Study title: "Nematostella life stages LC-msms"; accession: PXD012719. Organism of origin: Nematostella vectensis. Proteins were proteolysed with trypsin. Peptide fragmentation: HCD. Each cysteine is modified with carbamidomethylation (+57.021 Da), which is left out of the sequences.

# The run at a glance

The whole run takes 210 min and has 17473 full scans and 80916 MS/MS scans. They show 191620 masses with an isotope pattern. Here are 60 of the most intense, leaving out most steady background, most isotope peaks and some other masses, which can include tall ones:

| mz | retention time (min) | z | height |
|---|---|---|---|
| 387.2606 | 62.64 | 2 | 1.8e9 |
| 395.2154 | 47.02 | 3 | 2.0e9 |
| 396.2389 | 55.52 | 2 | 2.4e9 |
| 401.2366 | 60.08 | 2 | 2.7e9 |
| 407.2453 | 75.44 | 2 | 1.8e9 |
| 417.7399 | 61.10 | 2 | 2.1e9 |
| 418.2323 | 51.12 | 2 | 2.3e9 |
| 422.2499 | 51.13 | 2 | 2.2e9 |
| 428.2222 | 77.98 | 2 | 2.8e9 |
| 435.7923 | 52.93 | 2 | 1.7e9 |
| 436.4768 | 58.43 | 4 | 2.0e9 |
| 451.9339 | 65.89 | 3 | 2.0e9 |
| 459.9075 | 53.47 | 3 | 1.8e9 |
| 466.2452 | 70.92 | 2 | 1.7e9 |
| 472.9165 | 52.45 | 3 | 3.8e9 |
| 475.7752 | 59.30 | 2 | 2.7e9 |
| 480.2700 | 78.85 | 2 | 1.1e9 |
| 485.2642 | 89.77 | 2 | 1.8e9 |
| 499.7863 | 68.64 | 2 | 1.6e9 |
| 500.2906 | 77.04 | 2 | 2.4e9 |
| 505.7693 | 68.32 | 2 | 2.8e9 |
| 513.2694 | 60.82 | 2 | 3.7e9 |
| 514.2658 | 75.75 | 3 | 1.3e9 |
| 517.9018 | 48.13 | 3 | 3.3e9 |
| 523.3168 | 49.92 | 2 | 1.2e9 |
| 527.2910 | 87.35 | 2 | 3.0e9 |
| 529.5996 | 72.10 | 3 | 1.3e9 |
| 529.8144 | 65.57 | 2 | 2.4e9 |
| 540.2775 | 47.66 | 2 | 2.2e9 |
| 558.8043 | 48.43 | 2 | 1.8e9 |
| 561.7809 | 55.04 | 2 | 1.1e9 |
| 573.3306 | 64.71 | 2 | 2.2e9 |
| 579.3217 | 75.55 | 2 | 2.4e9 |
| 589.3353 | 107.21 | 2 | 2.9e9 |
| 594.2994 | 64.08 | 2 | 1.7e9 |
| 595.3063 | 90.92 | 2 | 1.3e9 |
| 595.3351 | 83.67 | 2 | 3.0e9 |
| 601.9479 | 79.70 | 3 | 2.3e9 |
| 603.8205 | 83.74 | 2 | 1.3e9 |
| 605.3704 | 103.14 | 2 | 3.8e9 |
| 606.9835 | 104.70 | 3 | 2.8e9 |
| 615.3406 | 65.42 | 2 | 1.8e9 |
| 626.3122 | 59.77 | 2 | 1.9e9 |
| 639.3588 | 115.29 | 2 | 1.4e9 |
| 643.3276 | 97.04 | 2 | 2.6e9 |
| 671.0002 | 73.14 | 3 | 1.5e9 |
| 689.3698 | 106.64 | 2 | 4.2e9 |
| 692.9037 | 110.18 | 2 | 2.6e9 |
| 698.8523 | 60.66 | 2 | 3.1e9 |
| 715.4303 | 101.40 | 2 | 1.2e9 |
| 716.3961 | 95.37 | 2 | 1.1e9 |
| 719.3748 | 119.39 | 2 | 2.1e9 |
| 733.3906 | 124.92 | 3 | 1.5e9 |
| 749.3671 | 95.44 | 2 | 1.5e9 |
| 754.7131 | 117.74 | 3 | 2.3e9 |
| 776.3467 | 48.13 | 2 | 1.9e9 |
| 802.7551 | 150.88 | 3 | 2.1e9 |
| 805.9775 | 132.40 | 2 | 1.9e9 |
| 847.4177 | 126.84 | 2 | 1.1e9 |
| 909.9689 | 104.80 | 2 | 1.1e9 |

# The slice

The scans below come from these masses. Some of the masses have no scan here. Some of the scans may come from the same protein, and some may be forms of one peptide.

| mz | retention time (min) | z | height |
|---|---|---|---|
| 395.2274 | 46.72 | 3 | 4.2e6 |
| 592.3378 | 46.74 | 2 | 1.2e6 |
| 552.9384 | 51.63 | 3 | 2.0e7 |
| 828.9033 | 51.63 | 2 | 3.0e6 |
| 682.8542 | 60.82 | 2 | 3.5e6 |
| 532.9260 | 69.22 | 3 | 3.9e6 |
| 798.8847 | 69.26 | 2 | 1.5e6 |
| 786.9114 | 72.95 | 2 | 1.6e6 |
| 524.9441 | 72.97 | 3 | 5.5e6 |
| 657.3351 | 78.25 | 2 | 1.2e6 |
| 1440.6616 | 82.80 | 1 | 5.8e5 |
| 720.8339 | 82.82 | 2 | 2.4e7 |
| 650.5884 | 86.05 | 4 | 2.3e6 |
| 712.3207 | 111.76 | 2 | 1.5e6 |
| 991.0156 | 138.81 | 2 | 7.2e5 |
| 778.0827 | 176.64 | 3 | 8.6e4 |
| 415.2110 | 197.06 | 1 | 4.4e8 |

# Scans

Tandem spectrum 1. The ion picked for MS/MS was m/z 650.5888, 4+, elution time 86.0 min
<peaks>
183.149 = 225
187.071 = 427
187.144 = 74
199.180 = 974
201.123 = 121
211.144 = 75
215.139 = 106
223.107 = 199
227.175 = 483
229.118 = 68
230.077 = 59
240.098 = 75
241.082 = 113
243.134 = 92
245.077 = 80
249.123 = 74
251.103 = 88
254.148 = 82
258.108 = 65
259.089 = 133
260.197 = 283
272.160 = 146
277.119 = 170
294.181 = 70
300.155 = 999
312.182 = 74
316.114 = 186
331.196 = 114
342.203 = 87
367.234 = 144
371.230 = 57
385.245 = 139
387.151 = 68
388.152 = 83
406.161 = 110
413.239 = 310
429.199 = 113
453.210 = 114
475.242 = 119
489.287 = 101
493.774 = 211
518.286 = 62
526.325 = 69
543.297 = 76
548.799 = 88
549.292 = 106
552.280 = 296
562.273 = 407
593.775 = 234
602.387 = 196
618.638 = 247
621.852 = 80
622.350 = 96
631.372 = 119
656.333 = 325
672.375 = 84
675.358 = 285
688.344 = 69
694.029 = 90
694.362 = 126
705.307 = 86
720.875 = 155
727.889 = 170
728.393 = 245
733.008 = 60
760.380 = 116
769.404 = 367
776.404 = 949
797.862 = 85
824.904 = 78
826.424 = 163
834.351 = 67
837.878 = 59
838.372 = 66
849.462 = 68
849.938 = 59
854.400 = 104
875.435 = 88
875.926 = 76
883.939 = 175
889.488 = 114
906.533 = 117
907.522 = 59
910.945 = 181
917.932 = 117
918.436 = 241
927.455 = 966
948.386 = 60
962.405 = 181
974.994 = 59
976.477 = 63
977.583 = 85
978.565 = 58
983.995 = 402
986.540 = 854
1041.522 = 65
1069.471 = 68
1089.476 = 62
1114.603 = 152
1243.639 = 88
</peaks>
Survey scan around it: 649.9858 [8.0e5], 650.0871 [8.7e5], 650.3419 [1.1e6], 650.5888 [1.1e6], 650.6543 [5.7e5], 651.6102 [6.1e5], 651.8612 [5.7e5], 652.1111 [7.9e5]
First choice: unassigned

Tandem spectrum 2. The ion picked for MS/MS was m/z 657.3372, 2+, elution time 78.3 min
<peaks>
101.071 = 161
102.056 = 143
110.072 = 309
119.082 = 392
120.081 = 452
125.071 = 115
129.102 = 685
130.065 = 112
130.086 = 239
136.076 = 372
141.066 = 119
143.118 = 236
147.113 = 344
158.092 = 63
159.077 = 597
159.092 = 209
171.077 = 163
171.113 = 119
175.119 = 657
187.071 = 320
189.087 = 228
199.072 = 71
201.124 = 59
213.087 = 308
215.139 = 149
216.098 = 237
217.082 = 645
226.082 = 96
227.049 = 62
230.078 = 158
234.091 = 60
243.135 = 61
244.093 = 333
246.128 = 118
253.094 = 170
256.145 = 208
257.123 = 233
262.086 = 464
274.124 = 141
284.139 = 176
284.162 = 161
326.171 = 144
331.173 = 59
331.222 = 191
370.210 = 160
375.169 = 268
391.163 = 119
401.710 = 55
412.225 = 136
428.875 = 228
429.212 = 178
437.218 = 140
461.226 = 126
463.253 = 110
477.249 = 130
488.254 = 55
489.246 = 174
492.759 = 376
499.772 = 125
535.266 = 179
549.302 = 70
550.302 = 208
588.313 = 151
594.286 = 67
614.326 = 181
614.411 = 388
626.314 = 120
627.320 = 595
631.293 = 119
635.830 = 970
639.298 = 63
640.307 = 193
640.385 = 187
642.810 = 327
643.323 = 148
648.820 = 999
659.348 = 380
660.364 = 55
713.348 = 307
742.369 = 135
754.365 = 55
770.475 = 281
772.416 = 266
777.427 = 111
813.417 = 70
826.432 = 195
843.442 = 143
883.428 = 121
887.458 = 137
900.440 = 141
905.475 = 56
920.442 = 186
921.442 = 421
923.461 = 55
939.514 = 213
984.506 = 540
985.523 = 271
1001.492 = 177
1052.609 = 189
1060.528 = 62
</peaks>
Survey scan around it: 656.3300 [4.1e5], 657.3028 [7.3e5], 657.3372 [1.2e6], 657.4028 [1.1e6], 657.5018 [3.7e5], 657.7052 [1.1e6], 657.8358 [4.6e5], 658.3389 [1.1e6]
First choice: TCLLISYTTNK
Certainty: 85%
Could also be: none close
Source protein: Uncharacterized protein (NEMVEDRAFT_v1g189251, A7SFJ1)
Assigned peaks:
129.102  y1-H2O
130.086  y1-NH3
136.076  immonium Y
147.113  y1
234.091  a2
262.086  b2
375.169  b3
463.253  y4
488.254  b4
626.314  y5
713.348  y6
826.432  y7
939.514  y8
1052.609  y9

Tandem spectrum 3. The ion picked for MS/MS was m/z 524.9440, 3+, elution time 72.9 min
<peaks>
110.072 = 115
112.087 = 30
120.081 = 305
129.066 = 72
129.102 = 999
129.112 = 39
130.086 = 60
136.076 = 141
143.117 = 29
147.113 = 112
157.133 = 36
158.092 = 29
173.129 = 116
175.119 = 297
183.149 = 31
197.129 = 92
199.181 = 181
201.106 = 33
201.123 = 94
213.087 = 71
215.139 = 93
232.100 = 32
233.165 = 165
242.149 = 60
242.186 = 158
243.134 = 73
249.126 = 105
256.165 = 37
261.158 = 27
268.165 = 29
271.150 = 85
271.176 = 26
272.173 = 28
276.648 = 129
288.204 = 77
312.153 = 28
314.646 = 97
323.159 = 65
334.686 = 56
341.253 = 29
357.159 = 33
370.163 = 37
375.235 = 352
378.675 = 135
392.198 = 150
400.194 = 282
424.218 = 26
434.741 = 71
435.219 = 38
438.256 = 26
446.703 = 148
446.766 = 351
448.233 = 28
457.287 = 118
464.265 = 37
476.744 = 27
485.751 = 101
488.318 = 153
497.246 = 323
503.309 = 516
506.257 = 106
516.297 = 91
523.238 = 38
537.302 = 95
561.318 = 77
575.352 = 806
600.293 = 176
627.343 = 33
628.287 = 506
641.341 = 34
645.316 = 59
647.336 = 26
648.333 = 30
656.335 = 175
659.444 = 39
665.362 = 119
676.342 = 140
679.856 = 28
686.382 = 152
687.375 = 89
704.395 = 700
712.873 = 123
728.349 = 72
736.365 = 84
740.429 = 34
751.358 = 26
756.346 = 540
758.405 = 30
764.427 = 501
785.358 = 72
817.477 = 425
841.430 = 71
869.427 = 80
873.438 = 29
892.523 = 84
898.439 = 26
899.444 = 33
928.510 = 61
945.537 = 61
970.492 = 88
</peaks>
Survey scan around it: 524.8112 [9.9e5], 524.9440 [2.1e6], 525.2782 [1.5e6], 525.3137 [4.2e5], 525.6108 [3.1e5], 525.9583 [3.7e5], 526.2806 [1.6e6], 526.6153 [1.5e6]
First choice: NREPMQLESLSIR
Certainty: 99%
Could also be: none close
Source protein: Small nuclear ribonucleoprotein Sm D1 (NEMVEDRAFT_v1g223956, A7T8X0)
Assigned peaks:
112.087  immonium R-NH3
129.112  immonium R
158.092  y1-NH3
173.129  internal SL-CO
175.119  y1
201.123  internal SL
215.139  internal LE-CO
242.149  internal QL
243.134  internal LE
249.126  b4++
271.150  b2
271.176  y2-NH3
288.204  y2
314.646  b5++
357.159  internal PMQ
370.163  b6-NH3++
375.235  y3
378.675  b6++
400.194  b3
435.219  b7++
464.265  y8-H2O++
488.318  y4
497.246  b4
575.352  y5
600.293  a5
628.287  b5
686.382  y6-H2O
704.395  y6
728.349  a6
756.346  b6
817.477  y7
841.430  a7
869.427  b7
928.510  y8-NH3
945.537  y8

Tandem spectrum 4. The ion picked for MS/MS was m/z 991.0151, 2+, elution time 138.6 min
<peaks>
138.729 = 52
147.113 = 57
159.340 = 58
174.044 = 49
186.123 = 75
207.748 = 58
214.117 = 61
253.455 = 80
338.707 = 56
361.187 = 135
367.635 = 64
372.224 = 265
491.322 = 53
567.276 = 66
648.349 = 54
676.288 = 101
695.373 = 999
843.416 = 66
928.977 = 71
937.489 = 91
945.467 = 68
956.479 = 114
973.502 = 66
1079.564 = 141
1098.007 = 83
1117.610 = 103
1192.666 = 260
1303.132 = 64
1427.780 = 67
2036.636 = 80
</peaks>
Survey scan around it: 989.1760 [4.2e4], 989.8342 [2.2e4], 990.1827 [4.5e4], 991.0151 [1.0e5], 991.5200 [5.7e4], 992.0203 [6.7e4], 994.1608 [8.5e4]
First choice: NVFDEAILAALEPPEPQK
Certainty: 99%
Could also be: none close
Source protein: Uncharacterized protein (NEMVEDRAFT_v1g189251, A7SFJ1)
Assigned peaks:
147.113  y1
186.123  a2
214.117  b2
361.187  b3
372.224  y3
676.288  b6
695.373  y6
937.489  y8
956.479  b9-NH3
973.502  b9
1079.564  y10
1192.666  y11

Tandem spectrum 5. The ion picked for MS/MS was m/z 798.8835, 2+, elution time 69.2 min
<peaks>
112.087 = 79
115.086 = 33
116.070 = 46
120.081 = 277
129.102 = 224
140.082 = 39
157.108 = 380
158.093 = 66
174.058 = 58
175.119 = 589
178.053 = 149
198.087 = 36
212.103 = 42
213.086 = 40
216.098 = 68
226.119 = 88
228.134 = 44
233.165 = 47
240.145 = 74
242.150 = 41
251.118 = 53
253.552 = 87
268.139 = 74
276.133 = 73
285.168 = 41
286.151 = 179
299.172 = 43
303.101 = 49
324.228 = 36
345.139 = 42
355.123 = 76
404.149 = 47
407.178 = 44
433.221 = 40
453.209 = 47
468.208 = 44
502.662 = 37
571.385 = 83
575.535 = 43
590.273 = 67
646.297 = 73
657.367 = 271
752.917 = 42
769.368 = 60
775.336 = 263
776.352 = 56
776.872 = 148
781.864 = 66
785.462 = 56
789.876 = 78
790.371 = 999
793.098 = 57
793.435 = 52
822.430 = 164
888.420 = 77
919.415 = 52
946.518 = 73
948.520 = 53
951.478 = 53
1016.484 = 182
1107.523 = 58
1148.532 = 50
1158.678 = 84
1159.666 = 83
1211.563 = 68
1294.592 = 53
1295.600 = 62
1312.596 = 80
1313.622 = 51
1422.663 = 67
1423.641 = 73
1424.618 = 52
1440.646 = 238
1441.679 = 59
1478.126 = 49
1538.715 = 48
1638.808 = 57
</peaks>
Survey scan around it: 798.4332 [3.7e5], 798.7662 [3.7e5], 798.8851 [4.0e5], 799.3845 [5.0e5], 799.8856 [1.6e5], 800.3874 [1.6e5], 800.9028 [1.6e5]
First choice: RQTMEEIQMFQR
Certainty: 99%
Could also be: none close
Source protein: Uncharacterized protein (NEMVEDRAFT_v1g243880, A7SA31)
Assigned peaks:
112.087  immonium R-NH3
120.081  immonium F
157.108  y1-H2O
158.093  y1-NH3
175.119  y1
242.150  internal IQ
268.139  b2-NH3
276.133  internal FQ
285.168  b2
286.151  y2-NH3
407.178  internal QMF
433.221  y3-NH3
646.297  b5
775.336  b6
789.876  parent-H2O++
790.371  parent-NH3++
822.430  y6
888.420  b7
951.478  y7
1016.484  b8
1211.563  y9
1294.592  b10
1295.600  y10-NH3
1312.596  y10
1422.663  b11
1423.641  y11-NH3
1440.646  y11

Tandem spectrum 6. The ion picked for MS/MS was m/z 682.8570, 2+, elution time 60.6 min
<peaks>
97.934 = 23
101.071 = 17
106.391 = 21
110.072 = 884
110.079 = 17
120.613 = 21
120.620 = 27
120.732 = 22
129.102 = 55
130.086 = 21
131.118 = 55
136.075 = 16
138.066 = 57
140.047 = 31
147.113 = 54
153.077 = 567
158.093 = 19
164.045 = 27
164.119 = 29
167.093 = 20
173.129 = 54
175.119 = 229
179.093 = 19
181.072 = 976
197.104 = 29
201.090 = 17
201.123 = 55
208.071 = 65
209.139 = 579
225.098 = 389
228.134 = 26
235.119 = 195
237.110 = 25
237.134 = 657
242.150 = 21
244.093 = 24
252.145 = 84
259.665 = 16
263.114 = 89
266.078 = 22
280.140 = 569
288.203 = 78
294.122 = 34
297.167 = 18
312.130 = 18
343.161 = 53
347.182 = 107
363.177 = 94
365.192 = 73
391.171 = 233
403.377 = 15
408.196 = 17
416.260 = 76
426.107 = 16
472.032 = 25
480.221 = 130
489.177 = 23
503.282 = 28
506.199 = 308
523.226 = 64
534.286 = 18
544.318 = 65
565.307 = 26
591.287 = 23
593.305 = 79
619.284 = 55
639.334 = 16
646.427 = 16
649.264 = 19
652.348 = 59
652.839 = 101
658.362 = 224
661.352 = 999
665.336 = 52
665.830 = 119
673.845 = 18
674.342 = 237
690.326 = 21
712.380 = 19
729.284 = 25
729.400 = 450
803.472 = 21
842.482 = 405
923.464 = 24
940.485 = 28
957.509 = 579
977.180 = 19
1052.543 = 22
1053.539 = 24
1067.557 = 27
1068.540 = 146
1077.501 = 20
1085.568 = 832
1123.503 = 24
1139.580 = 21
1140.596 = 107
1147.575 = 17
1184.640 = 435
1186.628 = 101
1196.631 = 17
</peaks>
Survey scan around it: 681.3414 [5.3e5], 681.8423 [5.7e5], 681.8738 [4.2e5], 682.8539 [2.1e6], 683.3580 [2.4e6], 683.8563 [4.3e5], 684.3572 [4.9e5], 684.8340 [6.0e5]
First choice: (+43.01)-HVQDLANQQIR
Certainty: 85%
Could also be: none close
Source protein: Uncharacterized protein (NEMVEDRAFT_v1g243880, A7SA31)
Assigned peaks:
101.071  immonium Q
110.072  immonium H
153.077  a1
158.093  y1-NH3
175.119  y1
181.072  b1
228.134  internal VQ
242.150  internal QI
244.093  internal QD
252.145  a2
280.140  b2
288.203  y2
343.161  internal VQD
391.171  b3-NH3
408.196  b3
416.260  y3
506.199  b4-NH3
523.226  b4
534.286  y9-H2O++
544.318  y4
619.284  b5-NH3
658.362  y5
673.845  parent-H2O++
674.342  parent-NH3++
690.326  b6-NH3
712.380  y6-NH3
729.400  y6
842.482  y7
940.485  y8-NH3
957.509  y8
1067.557  y9-H2O
1068.540  y9-NH3
1077.501  b9
1085.568  y9
1184.640  y10

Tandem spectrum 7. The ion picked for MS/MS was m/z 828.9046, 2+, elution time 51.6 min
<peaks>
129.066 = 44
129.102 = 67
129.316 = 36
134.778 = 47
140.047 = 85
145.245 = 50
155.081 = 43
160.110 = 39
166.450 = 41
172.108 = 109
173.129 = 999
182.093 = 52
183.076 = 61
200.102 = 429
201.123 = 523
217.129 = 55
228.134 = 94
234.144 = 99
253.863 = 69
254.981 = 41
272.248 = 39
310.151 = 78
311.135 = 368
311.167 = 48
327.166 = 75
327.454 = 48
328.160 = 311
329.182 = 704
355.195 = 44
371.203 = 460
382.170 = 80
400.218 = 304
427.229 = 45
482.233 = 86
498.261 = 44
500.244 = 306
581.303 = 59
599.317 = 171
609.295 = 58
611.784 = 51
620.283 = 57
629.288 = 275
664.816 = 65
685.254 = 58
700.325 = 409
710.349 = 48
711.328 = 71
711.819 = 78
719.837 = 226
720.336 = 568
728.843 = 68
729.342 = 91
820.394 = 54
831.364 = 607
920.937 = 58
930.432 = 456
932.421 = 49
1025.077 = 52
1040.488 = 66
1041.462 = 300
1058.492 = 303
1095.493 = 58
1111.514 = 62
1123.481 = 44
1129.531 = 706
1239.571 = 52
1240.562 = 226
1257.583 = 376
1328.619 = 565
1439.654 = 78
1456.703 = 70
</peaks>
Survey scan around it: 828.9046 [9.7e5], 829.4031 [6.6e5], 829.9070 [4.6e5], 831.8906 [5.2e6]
First choice: TVQAQAQVMAEEHSK
Certainty: 99%
Could also be: none close
Source protein: Uncharacterized protein (NEMVEDRAFT_v1g243880, A7SA31)
Assigned peaks:
129.102  y1-H2O
172.108  internal QA-CO
173.129  a2
200.102  internal QA
201.123  b2
228.134  internal VQ
234.144  y2
311.167  b3-H2O
328.160  internal QAQ
329.182  b3
371.203  y3
400.218  b4
427.229  internal VQAQ
482.233  y4-H2O
500.244  y4
581.303  b6-H2O
599.317  b6
629.288  y5
664.816  y12++
700.325  y6
710.349  b7-NH3
719.837  y13-H2O++
720.336  y13-NH3++
728.843  y13++
729.342  y13++ isotope
820.394  parent-NH3++
831.364  y7
930.432  y8
1040.488  y9-H2O
1041.462  y9-NH3
1058.492  y9
1111.514  y10-H2O
1129.531  y10
1239.571  y11-H2O
1240.562  y11-NH3
1257.583  y11
1328.619  y12
1439.654  y13-NH3

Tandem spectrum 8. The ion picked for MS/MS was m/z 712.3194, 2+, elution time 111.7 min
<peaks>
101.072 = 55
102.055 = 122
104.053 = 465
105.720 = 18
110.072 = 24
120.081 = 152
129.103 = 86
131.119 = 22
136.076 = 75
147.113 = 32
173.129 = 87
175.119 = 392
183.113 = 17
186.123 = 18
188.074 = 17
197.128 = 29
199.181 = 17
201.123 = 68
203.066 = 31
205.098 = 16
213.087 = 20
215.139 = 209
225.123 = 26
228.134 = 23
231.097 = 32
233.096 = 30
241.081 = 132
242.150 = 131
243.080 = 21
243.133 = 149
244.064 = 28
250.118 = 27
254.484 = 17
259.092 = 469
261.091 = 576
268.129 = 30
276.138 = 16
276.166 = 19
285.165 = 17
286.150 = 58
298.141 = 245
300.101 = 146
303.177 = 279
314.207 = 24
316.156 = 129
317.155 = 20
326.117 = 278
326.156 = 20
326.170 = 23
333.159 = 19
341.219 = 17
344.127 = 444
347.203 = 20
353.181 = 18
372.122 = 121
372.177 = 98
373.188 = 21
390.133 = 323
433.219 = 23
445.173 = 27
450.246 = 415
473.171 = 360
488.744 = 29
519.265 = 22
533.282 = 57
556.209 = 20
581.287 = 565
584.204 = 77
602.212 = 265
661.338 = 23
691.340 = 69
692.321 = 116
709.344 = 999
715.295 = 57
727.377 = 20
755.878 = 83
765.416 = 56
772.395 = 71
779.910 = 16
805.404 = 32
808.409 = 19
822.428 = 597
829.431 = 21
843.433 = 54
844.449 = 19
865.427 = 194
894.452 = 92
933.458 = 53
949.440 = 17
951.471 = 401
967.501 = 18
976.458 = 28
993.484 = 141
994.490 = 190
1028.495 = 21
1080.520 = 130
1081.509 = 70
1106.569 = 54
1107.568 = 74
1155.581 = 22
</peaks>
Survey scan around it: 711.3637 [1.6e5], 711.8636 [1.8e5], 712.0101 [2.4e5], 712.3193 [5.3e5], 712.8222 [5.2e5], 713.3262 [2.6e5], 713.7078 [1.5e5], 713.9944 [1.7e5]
Against scan 5, the neutral mass is about 173.13 Da lighter. The peaks in common include scan 5's y1, y6 and y7. Moved by the same mass: that scan's b5 to 473.171 (b4 here), b6 to 602.212 (b5 here), b7 to 715.295 (b6 here).
First choice: (-17.03)-QTMEEIQMFQR
Certainty: 99%
Could also be: none close
Source protein: Uncharacterized protein (NEMVEDRAFT_v1g243880, A7SA31)
Assigned peaks:
101.072  immonium Q
102.055  immonium E
104.053  immonium M
120.081  immonium F
175.119  y1
213.087  b2
215.139  internal EI-CO
225.123  internal EI-H2O
231.097  internal EE-CO
233.096  internal TM
241.081  internal EE-H2O
242.150  internal IQ
243.080  internal ME-H2O
243.133  internal EI
259.092  internal EE
261.091  internal ME
285.165  y2-H2O
286.150  y2-NH3
303.177  y2
326.117  b3-H2O
344.127  b3
372.122  internal MEE-H2O
372.177  internal EEI
373.188  internal IQM
390.133  internal MEE
433.219  y3-NH3
445.173  a4
450.246  y3
473.171  b4
581.287  y4
584.204  b5-H2O
602.212  b5
692.321  y5-NH3
709.344  y5
715.295  b6
805.404  y6-NH3
822.428  y6
933.458  y7-H2O
951.471  y7
1080.520  y8

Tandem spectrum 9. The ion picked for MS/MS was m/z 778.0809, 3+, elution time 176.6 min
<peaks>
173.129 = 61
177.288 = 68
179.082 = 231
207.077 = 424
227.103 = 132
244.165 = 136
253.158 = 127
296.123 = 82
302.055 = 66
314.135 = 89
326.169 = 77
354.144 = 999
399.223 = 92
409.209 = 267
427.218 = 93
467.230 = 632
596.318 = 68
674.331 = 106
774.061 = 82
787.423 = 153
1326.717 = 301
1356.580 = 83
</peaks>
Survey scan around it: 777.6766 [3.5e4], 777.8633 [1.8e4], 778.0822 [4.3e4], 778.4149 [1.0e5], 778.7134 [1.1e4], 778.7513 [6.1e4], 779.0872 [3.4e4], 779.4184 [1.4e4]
First choice: (+43.01)-YFILPESLPLDTLLVDDTPK
Certainty: 40%
Could also be: none close
Source protein: Small nuclear ribonucleoprotein Sm D1 (NEMVEDRAFT_v1g223956, A7T8X0), if the peptide is right
Assigned peaks:
179.082  a1
207.077  b1
227.103  internal PE
244.165  y2
296.123  internal PES-H2O
314.135  internal PES
326.169  internal PLD
354.144  b2
427.218  internal LPES
467.230  b3
674.331  y6
787.423  y7
1326.717  y12

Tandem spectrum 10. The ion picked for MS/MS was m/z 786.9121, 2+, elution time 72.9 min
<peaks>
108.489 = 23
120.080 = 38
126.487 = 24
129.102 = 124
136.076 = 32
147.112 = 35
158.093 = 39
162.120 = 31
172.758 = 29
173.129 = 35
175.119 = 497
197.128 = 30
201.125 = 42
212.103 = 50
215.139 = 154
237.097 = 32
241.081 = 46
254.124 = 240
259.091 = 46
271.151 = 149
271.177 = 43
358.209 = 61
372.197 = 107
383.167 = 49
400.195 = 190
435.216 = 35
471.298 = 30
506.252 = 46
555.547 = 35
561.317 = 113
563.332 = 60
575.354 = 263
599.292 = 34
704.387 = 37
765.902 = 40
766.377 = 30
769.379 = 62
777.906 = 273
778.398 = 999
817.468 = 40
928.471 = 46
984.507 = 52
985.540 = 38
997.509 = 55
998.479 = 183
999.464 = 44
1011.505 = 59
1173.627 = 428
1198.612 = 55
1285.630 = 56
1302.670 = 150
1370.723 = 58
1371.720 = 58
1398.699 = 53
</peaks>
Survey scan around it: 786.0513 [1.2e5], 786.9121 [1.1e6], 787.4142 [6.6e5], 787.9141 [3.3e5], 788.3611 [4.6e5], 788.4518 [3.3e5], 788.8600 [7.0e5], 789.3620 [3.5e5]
The same neutral mass as scan 3, in a different charge state and at about the same time. The peaks in common include that scan's b2, b3, b7++, y1, y5, y6 and y7.
First choice: NREPMQLESLSIR
Certainty: 99%
Could also be: none close
Source protein: Small nuclear ribonucleoprotein Sm D1 (NEMVEDRAFT_v1g223956, A7T8X0)
Assigned peaks:
158.093  y1-NH3
173.129  internal SL-CO
175.119  y1
201.125  internal SL
254.124  b2-NH3
271.151  b2
271.177  y2-NH3
358.209  y3-NH3
372.197  a3
383.167  b3-NH3
400.195  b3
435.216  b7++
471.298  y4-NH3
575.354  y5
704.387  y6
777.906  parent-H2O++
778.398  parent-NH3++
817.468  y7
998.479  b8
1173.627  y10
1198.612  b10
1285.630  b11
1302.670  y11
1398.699  b12

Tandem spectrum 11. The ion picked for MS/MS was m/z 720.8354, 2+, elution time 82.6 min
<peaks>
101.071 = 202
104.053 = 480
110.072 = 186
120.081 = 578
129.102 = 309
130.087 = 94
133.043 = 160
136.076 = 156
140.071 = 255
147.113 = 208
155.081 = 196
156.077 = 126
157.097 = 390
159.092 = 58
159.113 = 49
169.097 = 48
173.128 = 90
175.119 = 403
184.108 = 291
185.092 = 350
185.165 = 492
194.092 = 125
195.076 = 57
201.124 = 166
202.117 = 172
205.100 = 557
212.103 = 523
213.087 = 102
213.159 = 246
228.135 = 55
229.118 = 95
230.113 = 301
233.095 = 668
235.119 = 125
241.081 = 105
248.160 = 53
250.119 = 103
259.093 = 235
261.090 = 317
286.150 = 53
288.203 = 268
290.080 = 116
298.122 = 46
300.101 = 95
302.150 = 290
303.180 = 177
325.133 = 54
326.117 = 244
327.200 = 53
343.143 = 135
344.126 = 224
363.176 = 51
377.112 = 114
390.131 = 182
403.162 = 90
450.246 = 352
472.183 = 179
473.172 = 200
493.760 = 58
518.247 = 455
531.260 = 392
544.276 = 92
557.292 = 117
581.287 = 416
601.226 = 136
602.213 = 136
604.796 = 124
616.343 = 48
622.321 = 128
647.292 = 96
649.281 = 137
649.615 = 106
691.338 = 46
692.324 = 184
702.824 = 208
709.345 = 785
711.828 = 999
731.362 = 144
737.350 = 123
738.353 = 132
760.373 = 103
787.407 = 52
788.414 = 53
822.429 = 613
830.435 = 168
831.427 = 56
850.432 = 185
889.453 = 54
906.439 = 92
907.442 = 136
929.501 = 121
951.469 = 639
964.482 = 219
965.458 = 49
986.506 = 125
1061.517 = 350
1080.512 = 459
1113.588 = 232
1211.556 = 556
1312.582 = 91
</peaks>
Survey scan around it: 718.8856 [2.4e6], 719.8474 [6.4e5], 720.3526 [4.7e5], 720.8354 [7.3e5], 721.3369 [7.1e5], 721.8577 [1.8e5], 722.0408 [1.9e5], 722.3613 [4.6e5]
Relative to scan 8, this peptide measures about 17.03 Da heavier. Shared peaks include that scan's y1, y2, y3, y4, y5, y6, y7 and y8. Shifted by that mass: that scan's b2 to 230.113.
First choice: QTMEEIQMFQR
Certainty: 99%
Could also be: none close
Source protein: Uncharacterized protein (NEMVEDRAFT_v1g243880, A7SA31)
Assigned peaks:
101.071  a1
104.053  immonium M
120.081  immonium F
175.119  y1
202.117  a2
205.100  internal TM-CO
212.103  b2-H2O
213.087  b2-NH3
230.113  b2
233.095  internal TM
241.081  internal EE-H2O
259.093  internal EE
261.090  internal ME
286.150  y2-NH3
303.180  y2
343.143  b3-H2O
344.126  b3-NH3
390.131  internal MEE
450.246  y3
472.183  b4-H2O
473.172  b4-NH3
581.287  y4
601.226  b5-H2O
602.213  b5-NH3
692.324  y5-NH3
709.345  y5
711.828  parent-H2O++
822.429  y6
951.469  y7
1080.512  y8
1211.556  y9

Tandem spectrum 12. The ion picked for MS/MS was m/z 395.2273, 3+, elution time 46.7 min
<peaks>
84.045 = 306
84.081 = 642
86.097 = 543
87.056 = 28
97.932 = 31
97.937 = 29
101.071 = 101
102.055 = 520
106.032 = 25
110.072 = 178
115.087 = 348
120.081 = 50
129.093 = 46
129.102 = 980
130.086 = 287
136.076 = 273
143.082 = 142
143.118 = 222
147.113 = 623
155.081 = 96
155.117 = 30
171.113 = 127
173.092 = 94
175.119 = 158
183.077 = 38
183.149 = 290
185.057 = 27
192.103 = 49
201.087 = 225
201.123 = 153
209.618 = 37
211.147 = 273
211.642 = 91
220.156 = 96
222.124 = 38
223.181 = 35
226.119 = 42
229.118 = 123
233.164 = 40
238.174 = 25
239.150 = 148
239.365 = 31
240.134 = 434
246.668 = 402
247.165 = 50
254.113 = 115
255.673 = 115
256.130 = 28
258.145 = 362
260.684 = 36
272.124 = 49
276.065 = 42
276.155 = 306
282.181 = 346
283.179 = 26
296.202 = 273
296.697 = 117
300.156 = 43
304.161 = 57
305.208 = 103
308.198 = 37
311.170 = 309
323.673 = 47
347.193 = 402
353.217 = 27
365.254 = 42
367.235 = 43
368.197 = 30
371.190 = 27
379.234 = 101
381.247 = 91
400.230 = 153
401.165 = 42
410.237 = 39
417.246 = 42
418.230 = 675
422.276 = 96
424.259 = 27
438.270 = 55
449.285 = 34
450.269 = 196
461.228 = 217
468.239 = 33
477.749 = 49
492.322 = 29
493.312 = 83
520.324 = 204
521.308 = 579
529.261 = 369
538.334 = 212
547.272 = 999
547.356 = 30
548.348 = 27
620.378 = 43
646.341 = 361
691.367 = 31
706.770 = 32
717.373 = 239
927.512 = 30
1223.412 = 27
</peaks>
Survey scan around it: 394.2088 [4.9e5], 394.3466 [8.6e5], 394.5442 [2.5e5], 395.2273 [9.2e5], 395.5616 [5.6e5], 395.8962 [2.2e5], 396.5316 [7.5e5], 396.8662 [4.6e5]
First choice: QKPIAVEAAEK
Certainty: 99%
Could also be: none close
Source protein: Uncharacterized protein (NEMVEDRAFT_v1g189251, A7SFJ1)
Assigned peaks:
84.045  immonium E-H2O
84.081  immonium K-NH3
86.097  immonium L/I
101.071  a1
102.055  immonium E
115.087  internal AA-CO
120.081  b2-H2O++
129.102  y1-H2O
130.086  y1-NH3
143.082  internal AA
143.118  internal AV-CO
147.113  y1
171.113  internal AV
173.092  internal EA-CO
183.077  internal EA-H2O
201.087  internal EA
201.123  internal VE-CO
209.618  y4++
229.118  internal VE
239.150  b2-H2O
240.134  b2-NH3
254.113  internal EAA-H2O
258.145  y2-H2O
272.124  internal EAA
276.155  y2
282.181  internal PIA
300.156  internal AVE
323.673  y6++
347.193  y3
371.190  internal AVEA
381.247  internal PIAV
401.165  internal EAAE
410.237  b8-H2O++
418.230  y4
449.285  b4-H2O
450.269  b4-NH3
520.324  b5-H2O
521.308  b5-NH3
529.261  y5-H2O
538.334  b5
547.272  y5
620.378  b6-NH3
646.341  y6
717.373  y7
927.512  y9

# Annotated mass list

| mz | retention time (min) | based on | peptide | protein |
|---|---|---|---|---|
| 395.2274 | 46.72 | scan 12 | QKPIAVEAAEK | Uncharacterized protein (A7SFJ1) |
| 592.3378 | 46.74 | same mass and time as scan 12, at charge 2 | QKPIAVEAAEK | Uncharacterized protein (A7SFJ1) |
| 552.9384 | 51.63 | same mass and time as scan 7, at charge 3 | TVQAQAQVMAEEHSK | Uncharacterized protein (A7SA31) |
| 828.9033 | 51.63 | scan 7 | TVQAQAQVMAEEHSK | Uncharacterized protein (A7SA31) |
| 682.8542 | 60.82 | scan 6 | (+43.01)-HVQDLANQQIR | Uncharacterized protein (A7SA31) |
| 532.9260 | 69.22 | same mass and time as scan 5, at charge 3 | RQTMEEIQMFQR | Uncharacterized protein (A7SA31) |
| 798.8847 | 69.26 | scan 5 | RQTMEEIQMFQR | Uncharacterized protein (A7SA31) |
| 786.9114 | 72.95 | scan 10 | NREPMQLESLSIR | Small nuclear ribonucleoprotein Sm D1 (A7T8X0) |
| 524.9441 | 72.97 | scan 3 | NREPMQLESLSIR | Small nuclear ribonucleoprotein Sm D1 (A7T8X0) |
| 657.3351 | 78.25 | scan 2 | TCLLISYTTNK | Uncharacterized protein (A7SFJ1) |
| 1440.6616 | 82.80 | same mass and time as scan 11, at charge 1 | QTMEEIQMFQR | Uncharacterized protein (A7SA31) |
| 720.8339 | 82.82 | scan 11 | QTMEEIQMFQR | Uncharacterized protein (A7SA31) |
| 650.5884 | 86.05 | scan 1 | unassigned | - |
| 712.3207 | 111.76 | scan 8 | (-17.03)-QTMEEIQMFQR | Uncharacterized protein (A7SA31) |
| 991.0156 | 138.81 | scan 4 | NVFDEAILAALEPPEPQK | Uncharacterized protein (A7SFJ1) |
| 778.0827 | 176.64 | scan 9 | (+43.01)-YFILPESLPLDTLLVDDTPK (only a guess) | Small nuclear ribonucleoprotein Sm D1 (A7T8X0), if the peptide is right |
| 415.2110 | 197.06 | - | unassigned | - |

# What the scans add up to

- Scans 2, 4 and 12: 3 peptides of Uncharacterized protein (NEMVEDRAFT_v1g189251, A7SFJ1). These scans cover residues 17-27, 134-144 and 167-184 of its 191 residues.
- Scans 5, 6, 7, 8 and 11: 4 peptides of Uncharacterized protein (NEMVEDRAFT_v1g243880, A7SA31). These scans cover residues 87-97, 134-148 and 238-249 of its 302 residues.